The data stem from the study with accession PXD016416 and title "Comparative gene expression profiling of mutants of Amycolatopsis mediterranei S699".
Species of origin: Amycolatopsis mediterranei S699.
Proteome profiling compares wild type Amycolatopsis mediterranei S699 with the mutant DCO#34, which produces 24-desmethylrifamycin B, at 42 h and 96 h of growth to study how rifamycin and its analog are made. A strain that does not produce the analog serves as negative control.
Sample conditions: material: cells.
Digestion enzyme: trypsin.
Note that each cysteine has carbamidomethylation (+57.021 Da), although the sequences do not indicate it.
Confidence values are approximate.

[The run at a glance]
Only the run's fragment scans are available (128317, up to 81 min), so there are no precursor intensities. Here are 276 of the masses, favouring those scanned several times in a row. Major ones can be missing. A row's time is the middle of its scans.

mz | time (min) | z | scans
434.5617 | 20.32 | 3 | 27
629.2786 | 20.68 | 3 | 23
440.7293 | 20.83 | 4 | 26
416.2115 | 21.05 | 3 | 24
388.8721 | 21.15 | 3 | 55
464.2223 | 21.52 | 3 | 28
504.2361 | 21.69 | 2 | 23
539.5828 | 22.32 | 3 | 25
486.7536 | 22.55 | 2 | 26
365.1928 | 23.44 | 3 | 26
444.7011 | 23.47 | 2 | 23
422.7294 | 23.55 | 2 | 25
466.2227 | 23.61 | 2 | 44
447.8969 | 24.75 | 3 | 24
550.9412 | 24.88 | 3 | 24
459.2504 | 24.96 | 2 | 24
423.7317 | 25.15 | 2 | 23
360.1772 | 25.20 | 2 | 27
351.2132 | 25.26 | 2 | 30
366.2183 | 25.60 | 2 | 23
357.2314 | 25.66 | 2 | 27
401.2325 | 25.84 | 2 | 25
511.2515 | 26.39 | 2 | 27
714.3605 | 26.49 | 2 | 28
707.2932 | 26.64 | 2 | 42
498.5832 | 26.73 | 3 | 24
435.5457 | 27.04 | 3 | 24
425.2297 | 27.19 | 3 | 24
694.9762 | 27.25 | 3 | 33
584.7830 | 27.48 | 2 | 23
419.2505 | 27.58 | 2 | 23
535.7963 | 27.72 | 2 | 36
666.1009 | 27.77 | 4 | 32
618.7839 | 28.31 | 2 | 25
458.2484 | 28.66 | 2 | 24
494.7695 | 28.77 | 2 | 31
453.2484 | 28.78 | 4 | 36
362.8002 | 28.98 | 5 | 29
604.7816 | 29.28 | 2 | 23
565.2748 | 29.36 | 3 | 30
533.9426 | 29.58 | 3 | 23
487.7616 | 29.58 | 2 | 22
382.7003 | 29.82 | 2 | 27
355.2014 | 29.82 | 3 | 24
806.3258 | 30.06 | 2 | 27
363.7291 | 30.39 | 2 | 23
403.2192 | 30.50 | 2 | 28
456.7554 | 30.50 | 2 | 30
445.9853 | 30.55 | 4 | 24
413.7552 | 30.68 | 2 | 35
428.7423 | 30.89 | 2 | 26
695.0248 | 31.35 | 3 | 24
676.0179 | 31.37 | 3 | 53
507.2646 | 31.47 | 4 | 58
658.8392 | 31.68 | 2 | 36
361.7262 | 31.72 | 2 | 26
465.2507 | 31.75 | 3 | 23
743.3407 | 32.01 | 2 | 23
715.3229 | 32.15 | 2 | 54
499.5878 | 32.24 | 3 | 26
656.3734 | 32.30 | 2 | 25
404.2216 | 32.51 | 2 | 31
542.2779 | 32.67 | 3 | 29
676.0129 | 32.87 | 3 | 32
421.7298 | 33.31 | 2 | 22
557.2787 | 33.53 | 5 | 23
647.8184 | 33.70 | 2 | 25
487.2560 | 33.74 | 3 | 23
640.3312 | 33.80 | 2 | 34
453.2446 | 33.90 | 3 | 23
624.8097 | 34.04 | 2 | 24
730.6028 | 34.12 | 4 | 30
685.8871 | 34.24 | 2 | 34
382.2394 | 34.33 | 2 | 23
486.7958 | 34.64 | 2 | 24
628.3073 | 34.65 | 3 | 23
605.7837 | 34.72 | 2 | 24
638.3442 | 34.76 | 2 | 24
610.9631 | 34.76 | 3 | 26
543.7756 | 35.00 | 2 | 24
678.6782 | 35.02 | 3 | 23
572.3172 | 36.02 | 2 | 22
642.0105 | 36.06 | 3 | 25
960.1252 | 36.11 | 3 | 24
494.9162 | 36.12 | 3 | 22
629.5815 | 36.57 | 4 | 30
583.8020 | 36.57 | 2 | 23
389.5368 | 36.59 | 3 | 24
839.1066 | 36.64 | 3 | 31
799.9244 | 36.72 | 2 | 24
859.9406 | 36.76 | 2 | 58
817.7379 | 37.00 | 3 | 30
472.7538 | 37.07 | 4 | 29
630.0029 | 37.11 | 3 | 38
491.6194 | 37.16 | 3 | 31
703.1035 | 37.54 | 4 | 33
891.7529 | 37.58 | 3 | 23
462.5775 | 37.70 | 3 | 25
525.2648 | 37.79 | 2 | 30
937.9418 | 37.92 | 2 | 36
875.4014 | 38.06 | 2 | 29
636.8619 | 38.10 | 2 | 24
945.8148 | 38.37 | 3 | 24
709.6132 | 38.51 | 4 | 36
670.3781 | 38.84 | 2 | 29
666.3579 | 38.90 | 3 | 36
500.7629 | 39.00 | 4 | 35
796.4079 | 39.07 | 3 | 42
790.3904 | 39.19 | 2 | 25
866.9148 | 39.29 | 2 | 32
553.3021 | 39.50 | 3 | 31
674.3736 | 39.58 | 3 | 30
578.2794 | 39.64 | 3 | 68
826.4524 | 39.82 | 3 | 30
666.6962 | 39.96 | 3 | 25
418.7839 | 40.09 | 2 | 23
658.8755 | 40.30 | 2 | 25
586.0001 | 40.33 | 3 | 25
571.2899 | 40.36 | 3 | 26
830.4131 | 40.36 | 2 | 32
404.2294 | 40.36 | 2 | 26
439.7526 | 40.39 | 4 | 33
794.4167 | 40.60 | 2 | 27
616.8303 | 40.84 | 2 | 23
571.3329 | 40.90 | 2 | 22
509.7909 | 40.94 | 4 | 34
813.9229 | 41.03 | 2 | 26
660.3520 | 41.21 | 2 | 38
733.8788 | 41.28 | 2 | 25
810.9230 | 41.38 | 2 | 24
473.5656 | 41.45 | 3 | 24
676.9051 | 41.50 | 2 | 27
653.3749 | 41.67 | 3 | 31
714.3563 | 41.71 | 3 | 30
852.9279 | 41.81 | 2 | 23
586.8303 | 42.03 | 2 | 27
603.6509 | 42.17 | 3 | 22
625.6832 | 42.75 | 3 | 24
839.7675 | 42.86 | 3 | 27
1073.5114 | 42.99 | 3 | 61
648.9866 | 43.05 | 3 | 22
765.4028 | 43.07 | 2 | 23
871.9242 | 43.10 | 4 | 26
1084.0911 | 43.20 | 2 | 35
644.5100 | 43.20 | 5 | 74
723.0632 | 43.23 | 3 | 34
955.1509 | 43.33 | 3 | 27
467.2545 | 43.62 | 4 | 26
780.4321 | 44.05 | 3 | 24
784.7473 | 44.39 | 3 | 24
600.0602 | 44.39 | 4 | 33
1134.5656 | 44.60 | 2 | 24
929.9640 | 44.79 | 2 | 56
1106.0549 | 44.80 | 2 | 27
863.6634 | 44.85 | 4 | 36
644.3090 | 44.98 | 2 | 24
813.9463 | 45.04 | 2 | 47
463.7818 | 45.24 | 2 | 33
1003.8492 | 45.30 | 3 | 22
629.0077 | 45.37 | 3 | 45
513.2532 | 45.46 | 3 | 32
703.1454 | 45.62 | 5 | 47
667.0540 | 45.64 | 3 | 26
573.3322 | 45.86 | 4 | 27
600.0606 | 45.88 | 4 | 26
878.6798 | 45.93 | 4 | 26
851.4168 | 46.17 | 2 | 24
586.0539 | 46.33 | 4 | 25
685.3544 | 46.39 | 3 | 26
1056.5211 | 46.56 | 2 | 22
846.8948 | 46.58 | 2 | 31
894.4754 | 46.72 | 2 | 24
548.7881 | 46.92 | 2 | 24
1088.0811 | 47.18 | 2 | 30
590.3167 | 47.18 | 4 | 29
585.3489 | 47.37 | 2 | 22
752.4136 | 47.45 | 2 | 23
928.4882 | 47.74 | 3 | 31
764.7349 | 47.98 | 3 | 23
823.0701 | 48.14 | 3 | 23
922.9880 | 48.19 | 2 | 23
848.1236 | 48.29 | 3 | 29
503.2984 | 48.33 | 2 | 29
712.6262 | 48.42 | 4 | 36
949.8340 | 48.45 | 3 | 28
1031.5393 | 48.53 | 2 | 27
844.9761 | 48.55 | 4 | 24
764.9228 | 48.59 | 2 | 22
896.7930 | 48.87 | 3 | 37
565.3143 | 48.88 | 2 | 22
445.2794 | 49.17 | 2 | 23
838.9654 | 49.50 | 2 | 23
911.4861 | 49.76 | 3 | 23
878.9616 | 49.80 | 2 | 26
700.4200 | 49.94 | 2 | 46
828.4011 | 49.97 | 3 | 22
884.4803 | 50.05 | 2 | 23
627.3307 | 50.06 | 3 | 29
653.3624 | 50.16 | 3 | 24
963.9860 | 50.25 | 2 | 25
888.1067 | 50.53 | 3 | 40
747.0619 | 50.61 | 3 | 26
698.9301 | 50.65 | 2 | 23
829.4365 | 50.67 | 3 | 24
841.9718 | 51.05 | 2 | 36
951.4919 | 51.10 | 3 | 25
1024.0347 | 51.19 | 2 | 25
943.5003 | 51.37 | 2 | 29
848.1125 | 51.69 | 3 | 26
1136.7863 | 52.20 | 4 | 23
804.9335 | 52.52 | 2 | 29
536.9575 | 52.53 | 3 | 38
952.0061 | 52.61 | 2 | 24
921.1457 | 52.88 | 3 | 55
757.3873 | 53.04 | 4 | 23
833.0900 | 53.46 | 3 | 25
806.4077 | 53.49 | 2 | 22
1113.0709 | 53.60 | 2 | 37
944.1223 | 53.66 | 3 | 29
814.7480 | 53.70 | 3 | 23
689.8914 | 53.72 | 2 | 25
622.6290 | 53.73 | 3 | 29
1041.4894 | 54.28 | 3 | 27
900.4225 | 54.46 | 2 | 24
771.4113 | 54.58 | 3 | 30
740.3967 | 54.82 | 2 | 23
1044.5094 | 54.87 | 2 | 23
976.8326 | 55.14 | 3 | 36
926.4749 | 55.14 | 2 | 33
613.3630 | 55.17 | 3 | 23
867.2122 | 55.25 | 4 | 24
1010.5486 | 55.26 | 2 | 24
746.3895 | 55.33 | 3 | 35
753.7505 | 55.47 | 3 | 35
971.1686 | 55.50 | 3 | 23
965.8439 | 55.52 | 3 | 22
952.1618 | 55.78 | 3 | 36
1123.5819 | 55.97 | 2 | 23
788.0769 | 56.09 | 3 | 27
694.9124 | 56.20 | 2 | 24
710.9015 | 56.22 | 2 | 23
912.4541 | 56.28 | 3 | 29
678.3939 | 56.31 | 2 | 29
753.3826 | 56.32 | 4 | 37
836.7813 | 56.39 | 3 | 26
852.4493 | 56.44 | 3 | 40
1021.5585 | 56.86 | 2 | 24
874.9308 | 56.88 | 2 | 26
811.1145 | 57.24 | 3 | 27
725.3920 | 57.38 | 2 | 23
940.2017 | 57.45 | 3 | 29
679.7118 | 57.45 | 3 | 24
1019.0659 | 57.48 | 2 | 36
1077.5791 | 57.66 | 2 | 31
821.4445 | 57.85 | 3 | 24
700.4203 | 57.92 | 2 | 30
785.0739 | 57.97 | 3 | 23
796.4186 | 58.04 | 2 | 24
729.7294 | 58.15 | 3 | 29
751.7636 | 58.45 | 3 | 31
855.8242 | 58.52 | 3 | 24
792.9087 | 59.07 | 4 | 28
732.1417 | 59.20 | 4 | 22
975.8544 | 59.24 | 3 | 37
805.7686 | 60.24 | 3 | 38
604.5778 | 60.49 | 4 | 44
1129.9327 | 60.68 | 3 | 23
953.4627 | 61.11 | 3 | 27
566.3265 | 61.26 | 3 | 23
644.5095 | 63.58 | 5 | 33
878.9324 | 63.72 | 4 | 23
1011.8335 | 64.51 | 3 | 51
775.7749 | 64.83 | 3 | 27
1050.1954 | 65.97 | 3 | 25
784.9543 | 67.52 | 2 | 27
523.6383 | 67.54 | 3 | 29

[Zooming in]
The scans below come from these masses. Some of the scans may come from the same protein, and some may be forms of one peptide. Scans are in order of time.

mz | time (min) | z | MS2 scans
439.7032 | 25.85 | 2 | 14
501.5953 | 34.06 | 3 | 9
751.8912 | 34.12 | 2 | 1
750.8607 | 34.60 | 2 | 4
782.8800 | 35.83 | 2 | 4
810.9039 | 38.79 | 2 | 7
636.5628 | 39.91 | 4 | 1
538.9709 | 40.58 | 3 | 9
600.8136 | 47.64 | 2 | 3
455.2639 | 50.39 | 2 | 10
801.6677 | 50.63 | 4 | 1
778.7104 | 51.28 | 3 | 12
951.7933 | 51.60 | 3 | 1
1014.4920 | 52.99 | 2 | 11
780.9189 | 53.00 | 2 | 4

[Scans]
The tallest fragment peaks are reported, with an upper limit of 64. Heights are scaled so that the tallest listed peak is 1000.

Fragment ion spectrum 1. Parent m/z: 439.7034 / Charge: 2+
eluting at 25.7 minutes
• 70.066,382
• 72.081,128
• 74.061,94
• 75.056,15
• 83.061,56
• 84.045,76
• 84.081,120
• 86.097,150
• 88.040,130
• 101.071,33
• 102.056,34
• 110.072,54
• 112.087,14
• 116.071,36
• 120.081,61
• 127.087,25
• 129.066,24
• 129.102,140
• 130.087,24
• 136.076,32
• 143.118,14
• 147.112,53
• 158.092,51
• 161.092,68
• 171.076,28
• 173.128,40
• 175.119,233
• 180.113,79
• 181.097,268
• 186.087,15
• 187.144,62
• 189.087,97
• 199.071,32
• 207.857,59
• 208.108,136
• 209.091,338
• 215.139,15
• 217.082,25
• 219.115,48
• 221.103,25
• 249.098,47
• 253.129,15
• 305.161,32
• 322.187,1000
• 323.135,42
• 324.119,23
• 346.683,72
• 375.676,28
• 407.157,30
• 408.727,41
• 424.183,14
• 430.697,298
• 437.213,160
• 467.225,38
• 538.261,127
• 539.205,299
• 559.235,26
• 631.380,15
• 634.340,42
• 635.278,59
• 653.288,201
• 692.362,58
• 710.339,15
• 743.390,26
Sequence: QPDTDFR [very strong]
From: 2-isopropylmalate synthase (leuA, A0A9R0P722)
Fragment assignments: 70.066 [P immonium], 74.061 [T immonium], 84.045 [Q-NH3 immonium], 88.040 [D immonium], 101.071 [a1], 112.087 [R-NH3 immonium], 120.081 [F immonium], 158.092 [y1-NH3], 175.119 [y1], 189.087 [internal DT-CO], 199.071 [internal DT-H2O], 208.108 [b2-H2O], 209.091 [b2-NH3], 217.082 [internal DT], 305.161 [y2-NH3], 322.187 [y2], 323.135 [b3-H2O], 324.119 [b3-NH3], 375.676 [y6++], 424.183 [b4-H2O], 430.697 [parent-H2O++], 437.213 [y3], 538.261 [y4], 539.205 [b5-H2O], 635.278 [y5-H2O], 653.288 [y5]

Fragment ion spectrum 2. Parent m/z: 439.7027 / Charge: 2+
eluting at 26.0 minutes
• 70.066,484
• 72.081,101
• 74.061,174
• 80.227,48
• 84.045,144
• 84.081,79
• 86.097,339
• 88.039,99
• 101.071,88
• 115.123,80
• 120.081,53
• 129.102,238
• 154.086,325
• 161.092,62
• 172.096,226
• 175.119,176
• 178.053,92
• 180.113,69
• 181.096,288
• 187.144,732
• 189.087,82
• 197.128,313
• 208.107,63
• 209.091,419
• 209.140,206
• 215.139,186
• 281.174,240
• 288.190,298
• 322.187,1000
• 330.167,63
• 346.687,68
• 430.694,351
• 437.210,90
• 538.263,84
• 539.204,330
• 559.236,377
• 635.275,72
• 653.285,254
Same precursor as scan 1 and at about the same time. Shared peaks include that scan's y1, y2, y3, y4 and y5.
Sequence: QPDTDFR [very strong]
From: 2-isopropylmalate synthase (leuA, A0A9R0P722)
Fragment assignments: 70.066 [P immonium], 74.061 [T immonium], 84.045 [Q-NH3 immonium], 88.039 [D immonium], 101.071 [a1], 120.081 [F immonium], 175.119 [y1], 208.107 [b2-H2O], 209.091 [b2-NH3], 322.187 [y2], 430.694 [parent-H2O++], 437.210 [y3], 538.263 [y4], 539.204 [b5-H2O], 635.275 [y5-H2O], 653.285 [y5]

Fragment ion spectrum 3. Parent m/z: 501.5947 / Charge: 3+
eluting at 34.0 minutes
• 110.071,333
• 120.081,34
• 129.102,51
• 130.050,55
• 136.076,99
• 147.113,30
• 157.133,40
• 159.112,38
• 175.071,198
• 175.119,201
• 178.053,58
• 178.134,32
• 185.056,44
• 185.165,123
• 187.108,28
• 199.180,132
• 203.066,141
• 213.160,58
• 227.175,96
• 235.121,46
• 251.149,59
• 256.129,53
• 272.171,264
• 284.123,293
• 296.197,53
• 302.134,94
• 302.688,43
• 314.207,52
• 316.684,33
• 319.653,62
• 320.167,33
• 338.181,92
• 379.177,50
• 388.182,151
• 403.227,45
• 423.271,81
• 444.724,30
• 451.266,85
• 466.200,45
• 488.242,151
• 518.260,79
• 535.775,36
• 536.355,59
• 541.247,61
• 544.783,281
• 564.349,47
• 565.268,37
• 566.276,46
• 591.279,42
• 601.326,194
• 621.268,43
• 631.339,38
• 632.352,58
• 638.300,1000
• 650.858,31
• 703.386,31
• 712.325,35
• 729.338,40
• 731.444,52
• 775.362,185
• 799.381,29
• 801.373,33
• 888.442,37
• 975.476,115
Sequence: DSVILSLHPHNDR [very strong]
From: 2-isopropylmalate synthase (leuA, A0A9R0P722)
Fragment assignments: 110.071 [H immonium], 159.112 [internal SV-CO], 175.071 [a2], 175.119 [y1], 185.056 [b2-H2O], 185.165 [internal VI-CO], 187.108 [internal SV], 199.180 [internal IL-CO], 203.066 [b2], 213.160 [internal VI], 227.175 [internal IL], 251.149 [internal LH], 284.123 [b3-H2O], 296.197 [internal ILS-H2O], 302.134 [b3], 314.207 [internal ILS], 319.653 [y5++], 338.181 [internal SLH], 379.177 [y6-H2O++], 388.182 [y6++], 444.724 [y7++], 451.266 [internal LSLH], 488.242 [y8++], 535.775 [y9-H2O++], 541.247 [y4], 544.783 [y9++], 601.326 [y10++], 621.268 [y5-NH3], 638.300 [y5], 650.858 [y11++], 775.362 [y6], 888.442 [y7], 975.476 [y8]
Likely also present: AADHAVYAALDANAK [z=3] - 147.113 [y1], 403.227 [y4], 466.200 [b5], 518.260 [y5], 565.268 [b6], 631.339 [y6]

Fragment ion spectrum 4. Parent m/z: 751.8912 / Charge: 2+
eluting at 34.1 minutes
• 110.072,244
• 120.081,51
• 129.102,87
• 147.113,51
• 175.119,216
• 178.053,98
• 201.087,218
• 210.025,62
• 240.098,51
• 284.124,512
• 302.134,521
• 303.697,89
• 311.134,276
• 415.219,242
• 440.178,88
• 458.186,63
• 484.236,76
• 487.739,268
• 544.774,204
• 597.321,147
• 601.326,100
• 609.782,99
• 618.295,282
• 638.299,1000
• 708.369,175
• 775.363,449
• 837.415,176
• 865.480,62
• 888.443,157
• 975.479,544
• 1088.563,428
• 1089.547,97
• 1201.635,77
Same neutral mass as scan 3, in a different charge state and at about the same time. Recurring here: that scan's b3, y1, y5, y6, y7, y8 and y10++.
Sequence: DSVILSLHPHNDR [very strong]
From: 2-isopropylmalate synthase (leuA, A0A9R0P722)
Fragment assignments: 110.072 [H immonium], 175.119 [y1], 284.124 [b3-H2O], 302.134 [b3], 415.219 [b4], 597.321 [b6-H2O], 601.326 [y10++], 638.299 [y5], 775.363 [y6], 865.480 [b8], 888.443 [y7], 975.479 [y8], 1088.563 [y9], 1201.635 [y10]

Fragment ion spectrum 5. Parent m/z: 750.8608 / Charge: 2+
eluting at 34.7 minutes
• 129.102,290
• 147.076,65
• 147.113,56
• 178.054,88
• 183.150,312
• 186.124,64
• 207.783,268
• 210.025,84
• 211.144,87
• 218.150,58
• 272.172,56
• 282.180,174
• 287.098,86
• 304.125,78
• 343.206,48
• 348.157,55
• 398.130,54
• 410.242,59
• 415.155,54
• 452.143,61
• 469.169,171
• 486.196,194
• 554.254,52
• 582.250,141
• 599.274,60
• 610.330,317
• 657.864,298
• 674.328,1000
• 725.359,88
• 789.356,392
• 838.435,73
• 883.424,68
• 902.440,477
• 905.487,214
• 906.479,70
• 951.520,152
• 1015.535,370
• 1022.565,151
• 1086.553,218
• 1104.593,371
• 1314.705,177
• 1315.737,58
Sequence: DGNQALIDPM(ox)SPAR [very strong]
From: 2-isopropylmalate synthase (leuA, A0A9R0P722)
Fragment assignments: 287.098 [b3], 343.206 [y3], 398.130 [b4-NH3], 415.155 [b4], 469.169 [b5-NH3], 486.196 [b5], 582.250 [b6-NH3], 599.274 [b6], 610.330 [y6-CH4SO], 674.328 [y6], 725.359 [y7-CH4SO], 789.356 [y7], 838.435 [y8-CH4SO], 902.440 [y8], 951.520 [y9-CH4SO], 1015.535 [y9], 1022.565 [y10-CH4SO], 1086.553 [y10]

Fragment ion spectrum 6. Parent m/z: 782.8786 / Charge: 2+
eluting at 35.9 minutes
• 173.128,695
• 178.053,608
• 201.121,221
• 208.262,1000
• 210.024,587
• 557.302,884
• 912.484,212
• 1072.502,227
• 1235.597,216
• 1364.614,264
Sequence: TVEYCNQLPVGER [strong]
From: 2-isopropylmalate synthase (leuA, A0A9R0P722)
Fragment assignments: 173.128 [a2], 201.121 [b2], 557.302 [y5], 912.484 [y8], 1072.502 [y9], 1235.597 [y10], 1364.614 [y11]

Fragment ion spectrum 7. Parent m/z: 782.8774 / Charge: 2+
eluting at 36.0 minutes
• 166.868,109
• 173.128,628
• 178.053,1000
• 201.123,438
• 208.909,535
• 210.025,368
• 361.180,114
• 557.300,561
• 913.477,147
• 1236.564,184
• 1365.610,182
Sequence: TVEYCNQLPVGER [strong]
From: 2-isopropylmalate synthase (leuA, A0A9R0P722)
Fragment assignments: 173.128 [a2], 201.123 [b2], 361.180 [y3], 557.300 [y5]

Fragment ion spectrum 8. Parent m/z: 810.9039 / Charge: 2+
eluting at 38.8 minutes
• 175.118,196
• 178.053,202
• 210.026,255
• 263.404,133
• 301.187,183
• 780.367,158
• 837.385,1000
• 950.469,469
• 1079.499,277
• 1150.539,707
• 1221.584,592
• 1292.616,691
Sequence: GTGIAAAELGYQAGADR [very strong]
From: 2-isopropylmalate synthase (leuA, A0A9R0P722)
Fragment assignments: 175.118 [y1], 780.367 [y7], 837.385 [y8], 950.469 [y9], 1079.499 [y10], 1150.539 [y11], 1221.584 [y12], 1292.616 [y13]

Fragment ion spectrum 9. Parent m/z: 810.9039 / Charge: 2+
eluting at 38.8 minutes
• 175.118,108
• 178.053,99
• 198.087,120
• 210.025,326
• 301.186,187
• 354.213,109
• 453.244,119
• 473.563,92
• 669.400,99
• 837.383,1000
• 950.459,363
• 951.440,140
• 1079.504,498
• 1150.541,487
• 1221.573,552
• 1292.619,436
Same precursor as scan 8 and at about the same time. The peaks in common include scan 8's y1, y8, y9, y10, y11, y12 and y13.
Sequence: GTGIAAAELGYQAGADR [strong]
From: 2-isopropylmalate synthase (leuA, A0A9R0P722)
Fragment assignments: 175.118 [y1], 198.087 [b3-H2O], 453.244 [b6-H2O], 837.383 [y8], 950.459 [y9], 1079.504 [y10], 1150.541 [y11], 1221.573 [y12], 1292.619 [y13]

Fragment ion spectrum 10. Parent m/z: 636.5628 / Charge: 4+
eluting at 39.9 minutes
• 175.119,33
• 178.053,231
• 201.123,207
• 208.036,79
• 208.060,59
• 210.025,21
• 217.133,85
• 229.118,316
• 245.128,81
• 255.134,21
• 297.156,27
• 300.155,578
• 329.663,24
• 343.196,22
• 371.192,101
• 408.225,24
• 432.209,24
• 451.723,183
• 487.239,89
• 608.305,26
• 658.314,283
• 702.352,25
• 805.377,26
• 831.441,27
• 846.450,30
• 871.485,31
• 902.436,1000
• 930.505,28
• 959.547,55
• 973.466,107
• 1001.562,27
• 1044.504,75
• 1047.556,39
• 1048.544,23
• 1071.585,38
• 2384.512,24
Sequence: no confident match

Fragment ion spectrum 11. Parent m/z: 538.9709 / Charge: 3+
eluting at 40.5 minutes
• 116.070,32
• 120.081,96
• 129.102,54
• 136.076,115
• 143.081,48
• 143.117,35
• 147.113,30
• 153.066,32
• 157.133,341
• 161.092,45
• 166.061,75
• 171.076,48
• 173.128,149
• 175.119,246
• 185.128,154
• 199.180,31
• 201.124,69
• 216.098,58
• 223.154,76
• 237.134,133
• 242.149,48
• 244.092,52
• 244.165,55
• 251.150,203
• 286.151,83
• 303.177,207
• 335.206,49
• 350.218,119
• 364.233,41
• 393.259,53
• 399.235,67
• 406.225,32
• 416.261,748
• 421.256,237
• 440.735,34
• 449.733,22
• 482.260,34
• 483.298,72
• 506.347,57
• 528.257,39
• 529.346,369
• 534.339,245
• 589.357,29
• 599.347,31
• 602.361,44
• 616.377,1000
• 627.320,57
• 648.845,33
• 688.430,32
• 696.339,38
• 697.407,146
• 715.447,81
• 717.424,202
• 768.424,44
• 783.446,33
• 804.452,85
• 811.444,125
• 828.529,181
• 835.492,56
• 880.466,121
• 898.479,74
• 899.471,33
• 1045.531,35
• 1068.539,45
Sequence: AIVHIYNSTSILQR [very strong]
From: 2-isopropylmalate synthase (leuA, A0A9R0P722)
Fragment assignments: 136.076 [Y immonium], 157.133 [a2], 173.128 [internal SI-CO], 175.119 [y1], 185.128 [b2], 201.124 [internal SI], 223.154 [internal HI-CO], 237.134 [internal VH], 242.149 [internal LQ], 251.150 [internal HI], 286.151 [y2-NH3], 303.177 [y2], 350.218 [internal IVH], 393.259 [a4], 399.235 [y3-NH3], 406.225 [b7++], 416.261 [y3], 421.256 [b4], 440.735 [b8-H2O++], 506.347 [a5], 528.257 [internal HIYN], 529.346 [y4], 534.339 [b5], 599.347 [y5-NH3], 616.377 [y5], 697.407 [b6], 717.424 [y6], 783.446 [a7], 804.452 [y7], 811.444 [b7], 880.466 [b8-H2O], 898.479 [b8], 1068.539 [b10-H2O]

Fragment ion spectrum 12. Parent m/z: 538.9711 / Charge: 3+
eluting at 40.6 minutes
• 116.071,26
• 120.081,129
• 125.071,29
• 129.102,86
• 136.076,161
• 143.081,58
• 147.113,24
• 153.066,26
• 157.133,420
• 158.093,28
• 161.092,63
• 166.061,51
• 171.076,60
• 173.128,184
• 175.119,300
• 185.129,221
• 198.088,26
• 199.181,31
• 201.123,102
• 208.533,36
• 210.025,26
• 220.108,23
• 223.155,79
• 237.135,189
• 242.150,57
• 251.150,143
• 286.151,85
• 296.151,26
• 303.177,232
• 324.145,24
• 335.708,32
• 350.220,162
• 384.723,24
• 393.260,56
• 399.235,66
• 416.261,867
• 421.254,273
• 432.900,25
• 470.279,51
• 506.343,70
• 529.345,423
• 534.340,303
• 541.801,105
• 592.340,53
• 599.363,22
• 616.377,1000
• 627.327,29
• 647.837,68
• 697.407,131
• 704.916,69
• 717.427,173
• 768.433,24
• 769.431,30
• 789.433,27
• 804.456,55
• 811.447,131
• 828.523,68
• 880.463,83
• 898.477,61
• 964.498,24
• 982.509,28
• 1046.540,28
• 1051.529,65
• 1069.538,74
The same precursor as scan 11 and at about the same time. Shared peaks include that scan's b8, y1, y2, y3, y4, y5, y6 and y7.
Sequence: AIVHIYNSTSILQR [very strong]
From: 2-isopropylmalate synthase (leuA, A0A9R0P722)
Fragment assignments: 136.076 [Y immonium], 157.133 [a2], 158.093 [y1-NH3], 173.128 [internal SI-CO], 175.119 [y1], 185.129 [b2], 201.123 [internal SI], 223.155 [internal HI-CO], 237.135 [internal VH], 242.150 [internal LQ], 251.150 [internal HI], 286.151 [y2-NH3], 303.177 [y2], 350.220 [internal IVH], 393.260 [a4], 399.235 [y3-NH3], 416.261 [y3], 421.254 [b4], 506.343 [a5], 529.345 [y4], 534.340 [b5], 616.377 [y5], 697.407 [b6], 717.427 [y6], 804.456 [y7], 811.447 [b7], 880.463 [b8-H2O], 898.477 [b8], 1069.538 [b10-NH3]

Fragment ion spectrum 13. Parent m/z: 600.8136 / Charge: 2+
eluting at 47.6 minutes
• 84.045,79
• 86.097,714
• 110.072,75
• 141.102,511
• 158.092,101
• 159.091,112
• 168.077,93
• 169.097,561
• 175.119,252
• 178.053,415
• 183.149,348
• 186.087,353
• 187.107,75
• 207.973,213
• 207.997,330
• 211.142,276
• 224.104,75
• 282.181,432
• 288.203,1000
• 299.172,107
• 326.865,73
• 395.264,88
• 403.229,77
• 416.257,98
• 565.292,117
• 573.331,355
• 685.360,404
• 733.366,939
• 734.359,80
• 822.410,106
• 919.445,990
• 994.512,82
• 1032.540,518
Sequence: APLWCAVDLR [very strong]
From: 2-isopropylmalate synthase (leuA, A0A9R0P722)
Fragment assignments: 86.097 [L/I immonium], 141.102 [a2], 158.092 [y1-NH3], 159.091 [W immonium], 169.097 [b2], 175.119 [y1], 183.149 [internal PL-CO], 211.142 [internal PL], 282.181 [b3], 288.203 [y2], 403.229 [y3], 565.292 [y9++], 573.331 [y5], 733.366 [y6], 919.445 [y7]

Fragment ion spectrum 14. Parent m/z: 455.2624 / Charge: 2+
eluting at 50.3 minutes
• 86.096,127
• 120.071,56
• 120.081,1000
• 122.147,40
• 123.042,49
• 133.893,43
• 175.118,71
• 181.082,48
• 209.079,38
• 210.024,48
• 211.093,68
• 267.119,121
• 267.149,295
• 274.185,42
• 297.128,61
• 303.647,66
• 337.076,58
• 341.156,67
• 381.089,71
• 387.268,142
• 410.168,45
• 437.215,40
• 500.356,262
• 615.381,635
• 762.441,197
Sequence: FFDLLVR [very strong]
From: 2-isopropylmalate synthase (leuA, A0A9R0P722)
Fragment assignments: 86.096 [L/I immonium], 120.081 [F immonium], 175.118 [y1], 267.149 [a2], 274.185 [y2], 387.268 [y3], 410.168 [b3], 500.356 [y4], 615.381 [y5], 762.441 [y6]

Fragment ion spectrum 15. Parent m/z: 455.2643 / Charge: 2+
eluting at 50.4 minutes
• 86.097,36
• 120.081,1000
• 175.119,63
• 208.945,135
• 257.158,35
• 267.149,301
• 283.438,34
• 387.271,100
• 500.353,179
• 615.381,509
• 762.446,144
Same precursor as scan 14 and at about the same time. The peaks in common include that scan's y1, y3, y4, y5 and y6.
Sequence: FFDLLVR [very strong]
From: 2-isopropylmalate synthase (leuA, A0A9R0P722)
Fragment assignments: 86.097 [L/I immonium], 120.081 [F immonium], 175.119 [y1], 257.158 [y2-NH3], 267.149 [a2], 387.271 [y3], 500.353 [y4], 615.381 [y5], 762.446 [y6]

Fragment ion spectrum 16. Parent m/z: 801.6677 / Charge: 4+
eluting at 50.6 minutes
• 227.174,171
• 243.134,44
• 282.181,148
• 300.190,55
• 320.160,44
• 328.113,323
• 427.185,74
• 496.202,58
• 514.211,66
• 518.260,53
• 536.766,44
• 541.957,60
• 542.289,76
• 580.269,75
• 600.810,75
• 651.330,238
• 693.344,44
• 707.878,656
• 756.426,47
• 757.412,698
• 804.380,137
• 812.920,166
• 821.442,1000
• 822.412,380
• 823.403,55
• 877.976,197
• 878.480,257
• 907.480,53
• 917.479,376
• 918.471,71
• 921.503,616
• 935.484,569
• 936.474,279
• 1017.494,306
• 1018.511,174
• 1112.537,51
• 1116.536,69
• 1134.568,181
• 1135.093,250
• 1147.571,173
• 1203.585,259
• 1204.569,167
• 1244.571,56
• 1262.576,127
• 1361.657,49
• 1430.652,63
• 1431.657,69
Sequence: EIIEEHAIPDDVSIQVLTQCRPELIER as its M+1 isotope [very strong]
From: 2-isopropylmalate synthase (leuA, A0A9R0P722)
Fragment assignments: 227.174 [internal II], 243.134 [b2], 282.181 [internal AIP], 300.190 [internal VSI], 328.113 [internal PDD], 427.185 [internal PDDV], 514.211 [internal PDDVS], 600.810 [y9++], 651.330 [y10++], 707.878 [y11++], 756.426 [y6], 757.412 [y12++], 804.380 [b7-H2O], 812.920 [y13-NH3++], 821.442 [y13++], 877.976 [y14++], 878.480 [y14++ 13C], 917.479 [b8-H2O], 921.503 [y15++], 935.484 [b8], 1147.571 [b10], 1244.571 [b11-H2O], 1262.576 [b11], 1361.657 [b12]

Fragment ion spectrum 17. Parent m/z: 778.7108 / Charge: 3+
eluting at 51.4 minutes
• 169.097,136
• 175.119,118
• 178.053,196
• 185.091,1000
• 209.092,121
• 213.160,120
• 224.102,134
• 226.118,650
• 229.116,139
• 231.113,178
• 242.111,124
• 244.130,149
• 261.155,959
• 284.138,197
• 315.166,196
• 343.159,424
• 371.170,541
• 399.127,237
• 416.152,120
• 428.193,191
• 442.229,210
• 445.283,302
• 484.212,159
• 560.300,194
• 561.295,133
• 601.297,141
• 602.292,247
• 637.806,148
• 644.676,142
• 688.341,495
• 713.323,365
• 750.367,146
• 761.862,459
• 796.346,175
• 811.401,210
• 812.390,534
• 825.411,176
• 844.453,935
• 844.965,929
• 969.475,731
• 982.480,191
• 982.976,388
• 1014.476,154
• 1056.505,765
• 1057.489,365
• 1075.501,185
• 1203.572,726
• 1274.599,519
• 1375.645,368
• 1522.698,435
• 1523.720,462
Sequence: SPWGGDLVFTAFSGSHQDAINK [very strong]
From: 2-isopropylmalate synthase (leuA, A0A9R0P722)
Fragment assignments: 185.091 [b2], 213.160 [internal LV], 229.116 [internal DL], 244.130 [y2-NH3], 261.155 [y2], 284.138 [internal PW], 343.159 [internal GGDL], 371.170 [b3], 416.152 [internal WGGD], 428.193 [b4], 445.283 [y4], 560.300 [y5], 602.292 [y11++], 637.806 [y12++], 688.341 [y13++], 713.323 [b7], 761.862 [y14++], 811.401 [y15++], 812.390 [b8], 825.411 [y7], 969.475 [y9], 982.480 [y19++], 982.976 [y19++ 13C], 1056.505 [y10], 1075.501 [y20++], 1203.572 [y11], 1274.599 [y12], 1375.645 [y13]

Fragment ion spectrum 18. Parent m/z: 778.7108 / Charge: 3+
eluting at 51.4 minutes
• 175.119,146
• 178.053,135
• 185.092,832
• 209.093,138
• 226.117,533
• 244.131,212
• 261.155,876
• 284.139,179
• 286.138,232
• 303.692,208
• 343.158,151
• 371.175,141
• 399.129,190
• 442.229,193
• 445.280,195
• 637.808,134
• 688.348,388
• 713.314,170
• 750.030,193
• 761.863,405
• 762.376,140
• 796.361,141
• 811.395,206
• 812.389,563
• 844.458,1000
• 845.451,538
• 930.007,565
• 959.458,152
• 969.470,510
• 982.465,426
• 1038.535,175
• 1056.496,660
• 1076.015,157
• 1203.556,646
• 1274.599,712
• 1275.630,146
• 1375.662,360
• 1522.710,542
Same precursor as scan 17 and at about the same time. Shared peaks include scan 17's y10, y11, y12, y12++, y13, y14++, y15++ and y19++.
Sequence: SPWGGDLVFTAFSGSHQDAINK [very strong]
From: 2-isopropylmalate synthase (leuA, A0A9R0P722)
Fragment assignments: 185.092 [b2], 244.131 [y2-NH3], 261.155 [y2], 284.139 [internal PW], 286.138 [internal GDL], 343.158 [internal GGDL], 371.175 [b3], 445.280 [y4], 637.808 [y12++], 688.348 [y6], 713.314 [b7], 761.863 [y14++], 811.395 [y15++], 812.389 [b8], 959.458 [b9], 969.470 [y9], 982.465 [y19++], 1056.496 [y10], 1203.556 [y11], 1274.599 [y12], 1375.662 [y13], 1522.710 [y14]

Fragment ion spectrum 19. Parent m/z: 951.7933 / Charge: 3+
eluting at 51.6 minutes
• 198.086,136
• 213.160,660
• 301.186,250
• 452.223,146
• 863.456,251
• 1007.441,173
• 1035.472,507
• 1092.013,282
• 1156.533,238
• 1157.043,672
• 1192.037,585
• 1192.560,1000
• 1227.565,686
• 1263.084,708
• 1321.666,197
Sequence: GTGIAAAELGYQAGADRIEGCLFGNGER [weak]
From: 2-isopropylmalate synthase (leuA, A0A9R0P722), if the peptide is right
Fragment assignments: 198.086 [b3-H2O], 1035.472 [y19++], 1092.013 [y20++], 1156.533 [y21++], 1192.037 [y22++], 1227.565 [y23++], 1263.084 [y24++]

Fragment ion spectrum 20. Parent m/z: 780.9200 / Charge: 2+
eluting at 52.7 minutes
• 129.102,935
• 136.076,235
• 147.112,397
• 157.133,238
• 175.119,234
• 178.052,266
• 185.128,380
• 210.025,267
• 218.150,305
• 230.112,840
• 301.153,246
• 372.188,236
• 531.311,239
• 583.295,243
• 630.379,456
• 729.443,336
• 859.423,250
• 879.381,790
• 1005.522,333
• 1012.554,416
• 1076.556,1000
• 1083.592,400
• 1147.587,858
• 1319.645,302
Sequence: IATQAAEM(ox)VVELAAK [very strong]
From: 2-isopropylmalate synthase (leuA, A0A9R0P722)
Fragment assignments: 129.102 [y1-H2O], 147.112 [y1], 157.133 [a2], 185.128 [b2], 218.150 [y2], 230.112 [internal TQ], 372.188 [internal ATQA], 531.311 [y5], 630.379 [y6], 729.443 [y7], 1005.522 [y9], 1076.556 [y10], 1083.592 [y11-CH4SO], 1147.587 [y11]

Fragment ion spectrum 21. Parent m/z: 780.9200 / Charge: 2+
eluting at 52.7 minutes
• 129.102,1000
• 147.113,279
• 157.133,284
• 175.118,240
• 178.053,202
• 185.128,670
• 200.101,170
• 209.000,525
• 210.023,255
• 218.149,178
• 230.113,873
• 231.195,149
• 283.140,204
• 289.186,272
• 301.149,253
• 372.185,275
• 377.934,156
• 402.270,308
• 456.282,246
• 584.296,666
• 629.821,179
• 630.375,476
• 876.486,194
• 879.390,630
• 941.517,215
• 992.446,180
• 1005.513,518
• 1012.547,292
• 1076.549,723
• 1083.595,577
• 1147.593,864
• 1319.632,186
The same precursor as scan 20 and at about the same time. Recurring here: that scan's b2, y1, y2, y6, y9, y10 and y11.
Sequence: IATQAAEM(ox)VVELAAK [very strong]
From: 2-isopropylmalate synthase (leuA, A0A9R0P722)
Fragment assignments: 129.102 [y1-H2O], 147.113 [y1], 157.133 [a2], 185.128 [b2], 200.101 [internal QA], 218.149 [y2], 230.113 [internal TQ], 283.140 [internal ATQ-H2O], 289.186 [y3], 301.149 [internal ATQ], 372.185 [internal ATQA], 402.270 [y4], 629.821 [y12-NH3++], 630.375 [y6], 876.486 [y8], 1005.513 [y9], 1076.549 [y10], 1083.595 [y11-CH4SO], 1147.593 [y11]

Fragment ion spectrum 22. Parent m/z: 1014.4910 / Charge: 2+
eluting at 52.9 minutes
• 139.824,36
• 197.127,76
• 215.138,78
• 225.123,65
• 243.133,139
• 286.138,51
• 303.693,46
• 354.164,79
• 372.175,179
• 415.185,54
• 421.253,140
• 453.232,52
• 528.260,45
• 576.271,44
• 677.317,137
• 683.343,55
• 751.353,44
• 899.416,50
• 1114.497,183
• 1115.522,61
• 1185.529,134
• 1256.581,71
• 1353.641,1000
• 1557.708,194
Sequence: EIEVGFPAASQTDFDFVR [very strong]
From: 2-isopropylmalate synthase (leuA, A0A9R0P722)
Fragment assignments: 215.138 [a2], 225.123 [b2-H2O], 243.133 [b2], 286.138 [internal EVG], 354.164 [b3-H2O], 372.175 [b3], 421.253 [y3], 453.232 [b4-H2O], 528.260 [b5], 677.317 [y12++], 683.343 [y5], 899.416 [y7], 1114.497 [y9], 1185.529 [y10], 1256.581 [y11], 1353.641 [y12], 1557.708 [y14]

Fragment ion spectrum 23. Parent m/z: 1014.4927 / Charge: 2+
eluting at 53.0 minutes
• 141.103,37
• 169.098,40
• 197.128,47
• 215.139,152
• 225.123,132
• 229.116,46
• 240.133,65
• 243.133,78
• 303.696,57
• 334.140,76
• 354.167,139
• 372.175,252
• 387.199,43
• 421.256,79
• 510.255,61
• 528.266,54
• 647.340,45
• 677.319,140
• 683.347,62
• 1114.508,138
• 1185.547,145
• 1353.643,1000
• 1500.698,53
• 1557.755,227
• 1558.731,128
Same precursor as scan 22 and at about the same time. Shared peaks include scan 22's b3, b5, y3, y5, y9, y10, y12 and y12++.
Sequence: EIEVGFPAASQTDFDFVR [very strong]
From: 2-isopropylmalate synthase (leuA, A0A9R0P722)
Fragment assignments: 141.103 [internal PA-CO], 169.098 [internal PA], 215.139 [a2], 225.123 [b2-H2O], 229.116 [internal EV], 240.133 [internal PAA], 243.133 [b2], 354.167 [b3-H2O], 372.175 [b3], 387.199 [internal FPAA], 421.256 [y3], 510.255 [b5-H2O], 528.266 [b5], 677.319 [y12++], 683.347 [y5], 1114.508 [y9], 1185.547 [y10], 1353.643 [y12], 1500.698 [y13], 1557.755 [y14]

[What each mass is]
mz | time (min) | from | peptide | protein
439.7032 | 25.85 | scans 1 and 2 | QPDTDFR | leuA
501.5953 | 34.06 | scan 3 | DSVILSLHPHNDR | leuA
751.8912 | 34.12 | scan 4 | DSVILSLHPHNDR | leuA
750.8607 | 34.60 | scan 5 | DGNQALIDPM(ox)SPAR | leuA
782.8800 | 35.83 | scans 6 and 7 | TVEYCNQLPVGER | leuA
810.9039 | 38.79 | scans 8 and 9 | GTGIAAAELGYQAGADR | leuA
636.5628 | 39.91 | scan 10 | unlabelled | -
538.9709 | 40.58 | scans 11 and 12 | AIVHIYNSTSILQR | leuA
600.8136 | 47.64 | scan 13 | APLWCAVDLR | leuA
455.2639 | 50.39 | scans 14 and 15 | FFDLLVR | leuA
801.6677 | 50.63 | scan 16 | EIIEEHAIPDDVSIQVLTQCRPELIER as its M+1 isotope | leuA
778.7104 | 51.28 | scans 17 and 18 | SPWGGDLVFTAFSGSHQDAINK | leuA
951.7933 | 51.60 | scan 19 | GTGIAAAELGYQAGADRIEGCLFGNGER (uncertain) | leuA, if the peptide is right
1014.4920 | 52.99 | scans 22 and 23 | EIEVGFPAASQTDFDFVR | leuA
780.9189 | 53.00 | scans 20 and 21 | IATQAAEM(ox)VVELAAK | leuA

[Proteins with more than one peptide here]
- Scans 1, 2, 3, 4, 5, 6, 7, 8, 9, 11, 12, 13, 14, 15, 16, 17, 18, 20, 21, 22 and 23: 12 peptides of 2-isopropylmalate synthase (leuA, A0A9R0P722). These scans cover residues 31-54, 58-64, 69-113, 124-137, 151-172, 238-267 and 311-345 of its 561 residues. Scan 19 may belong here too.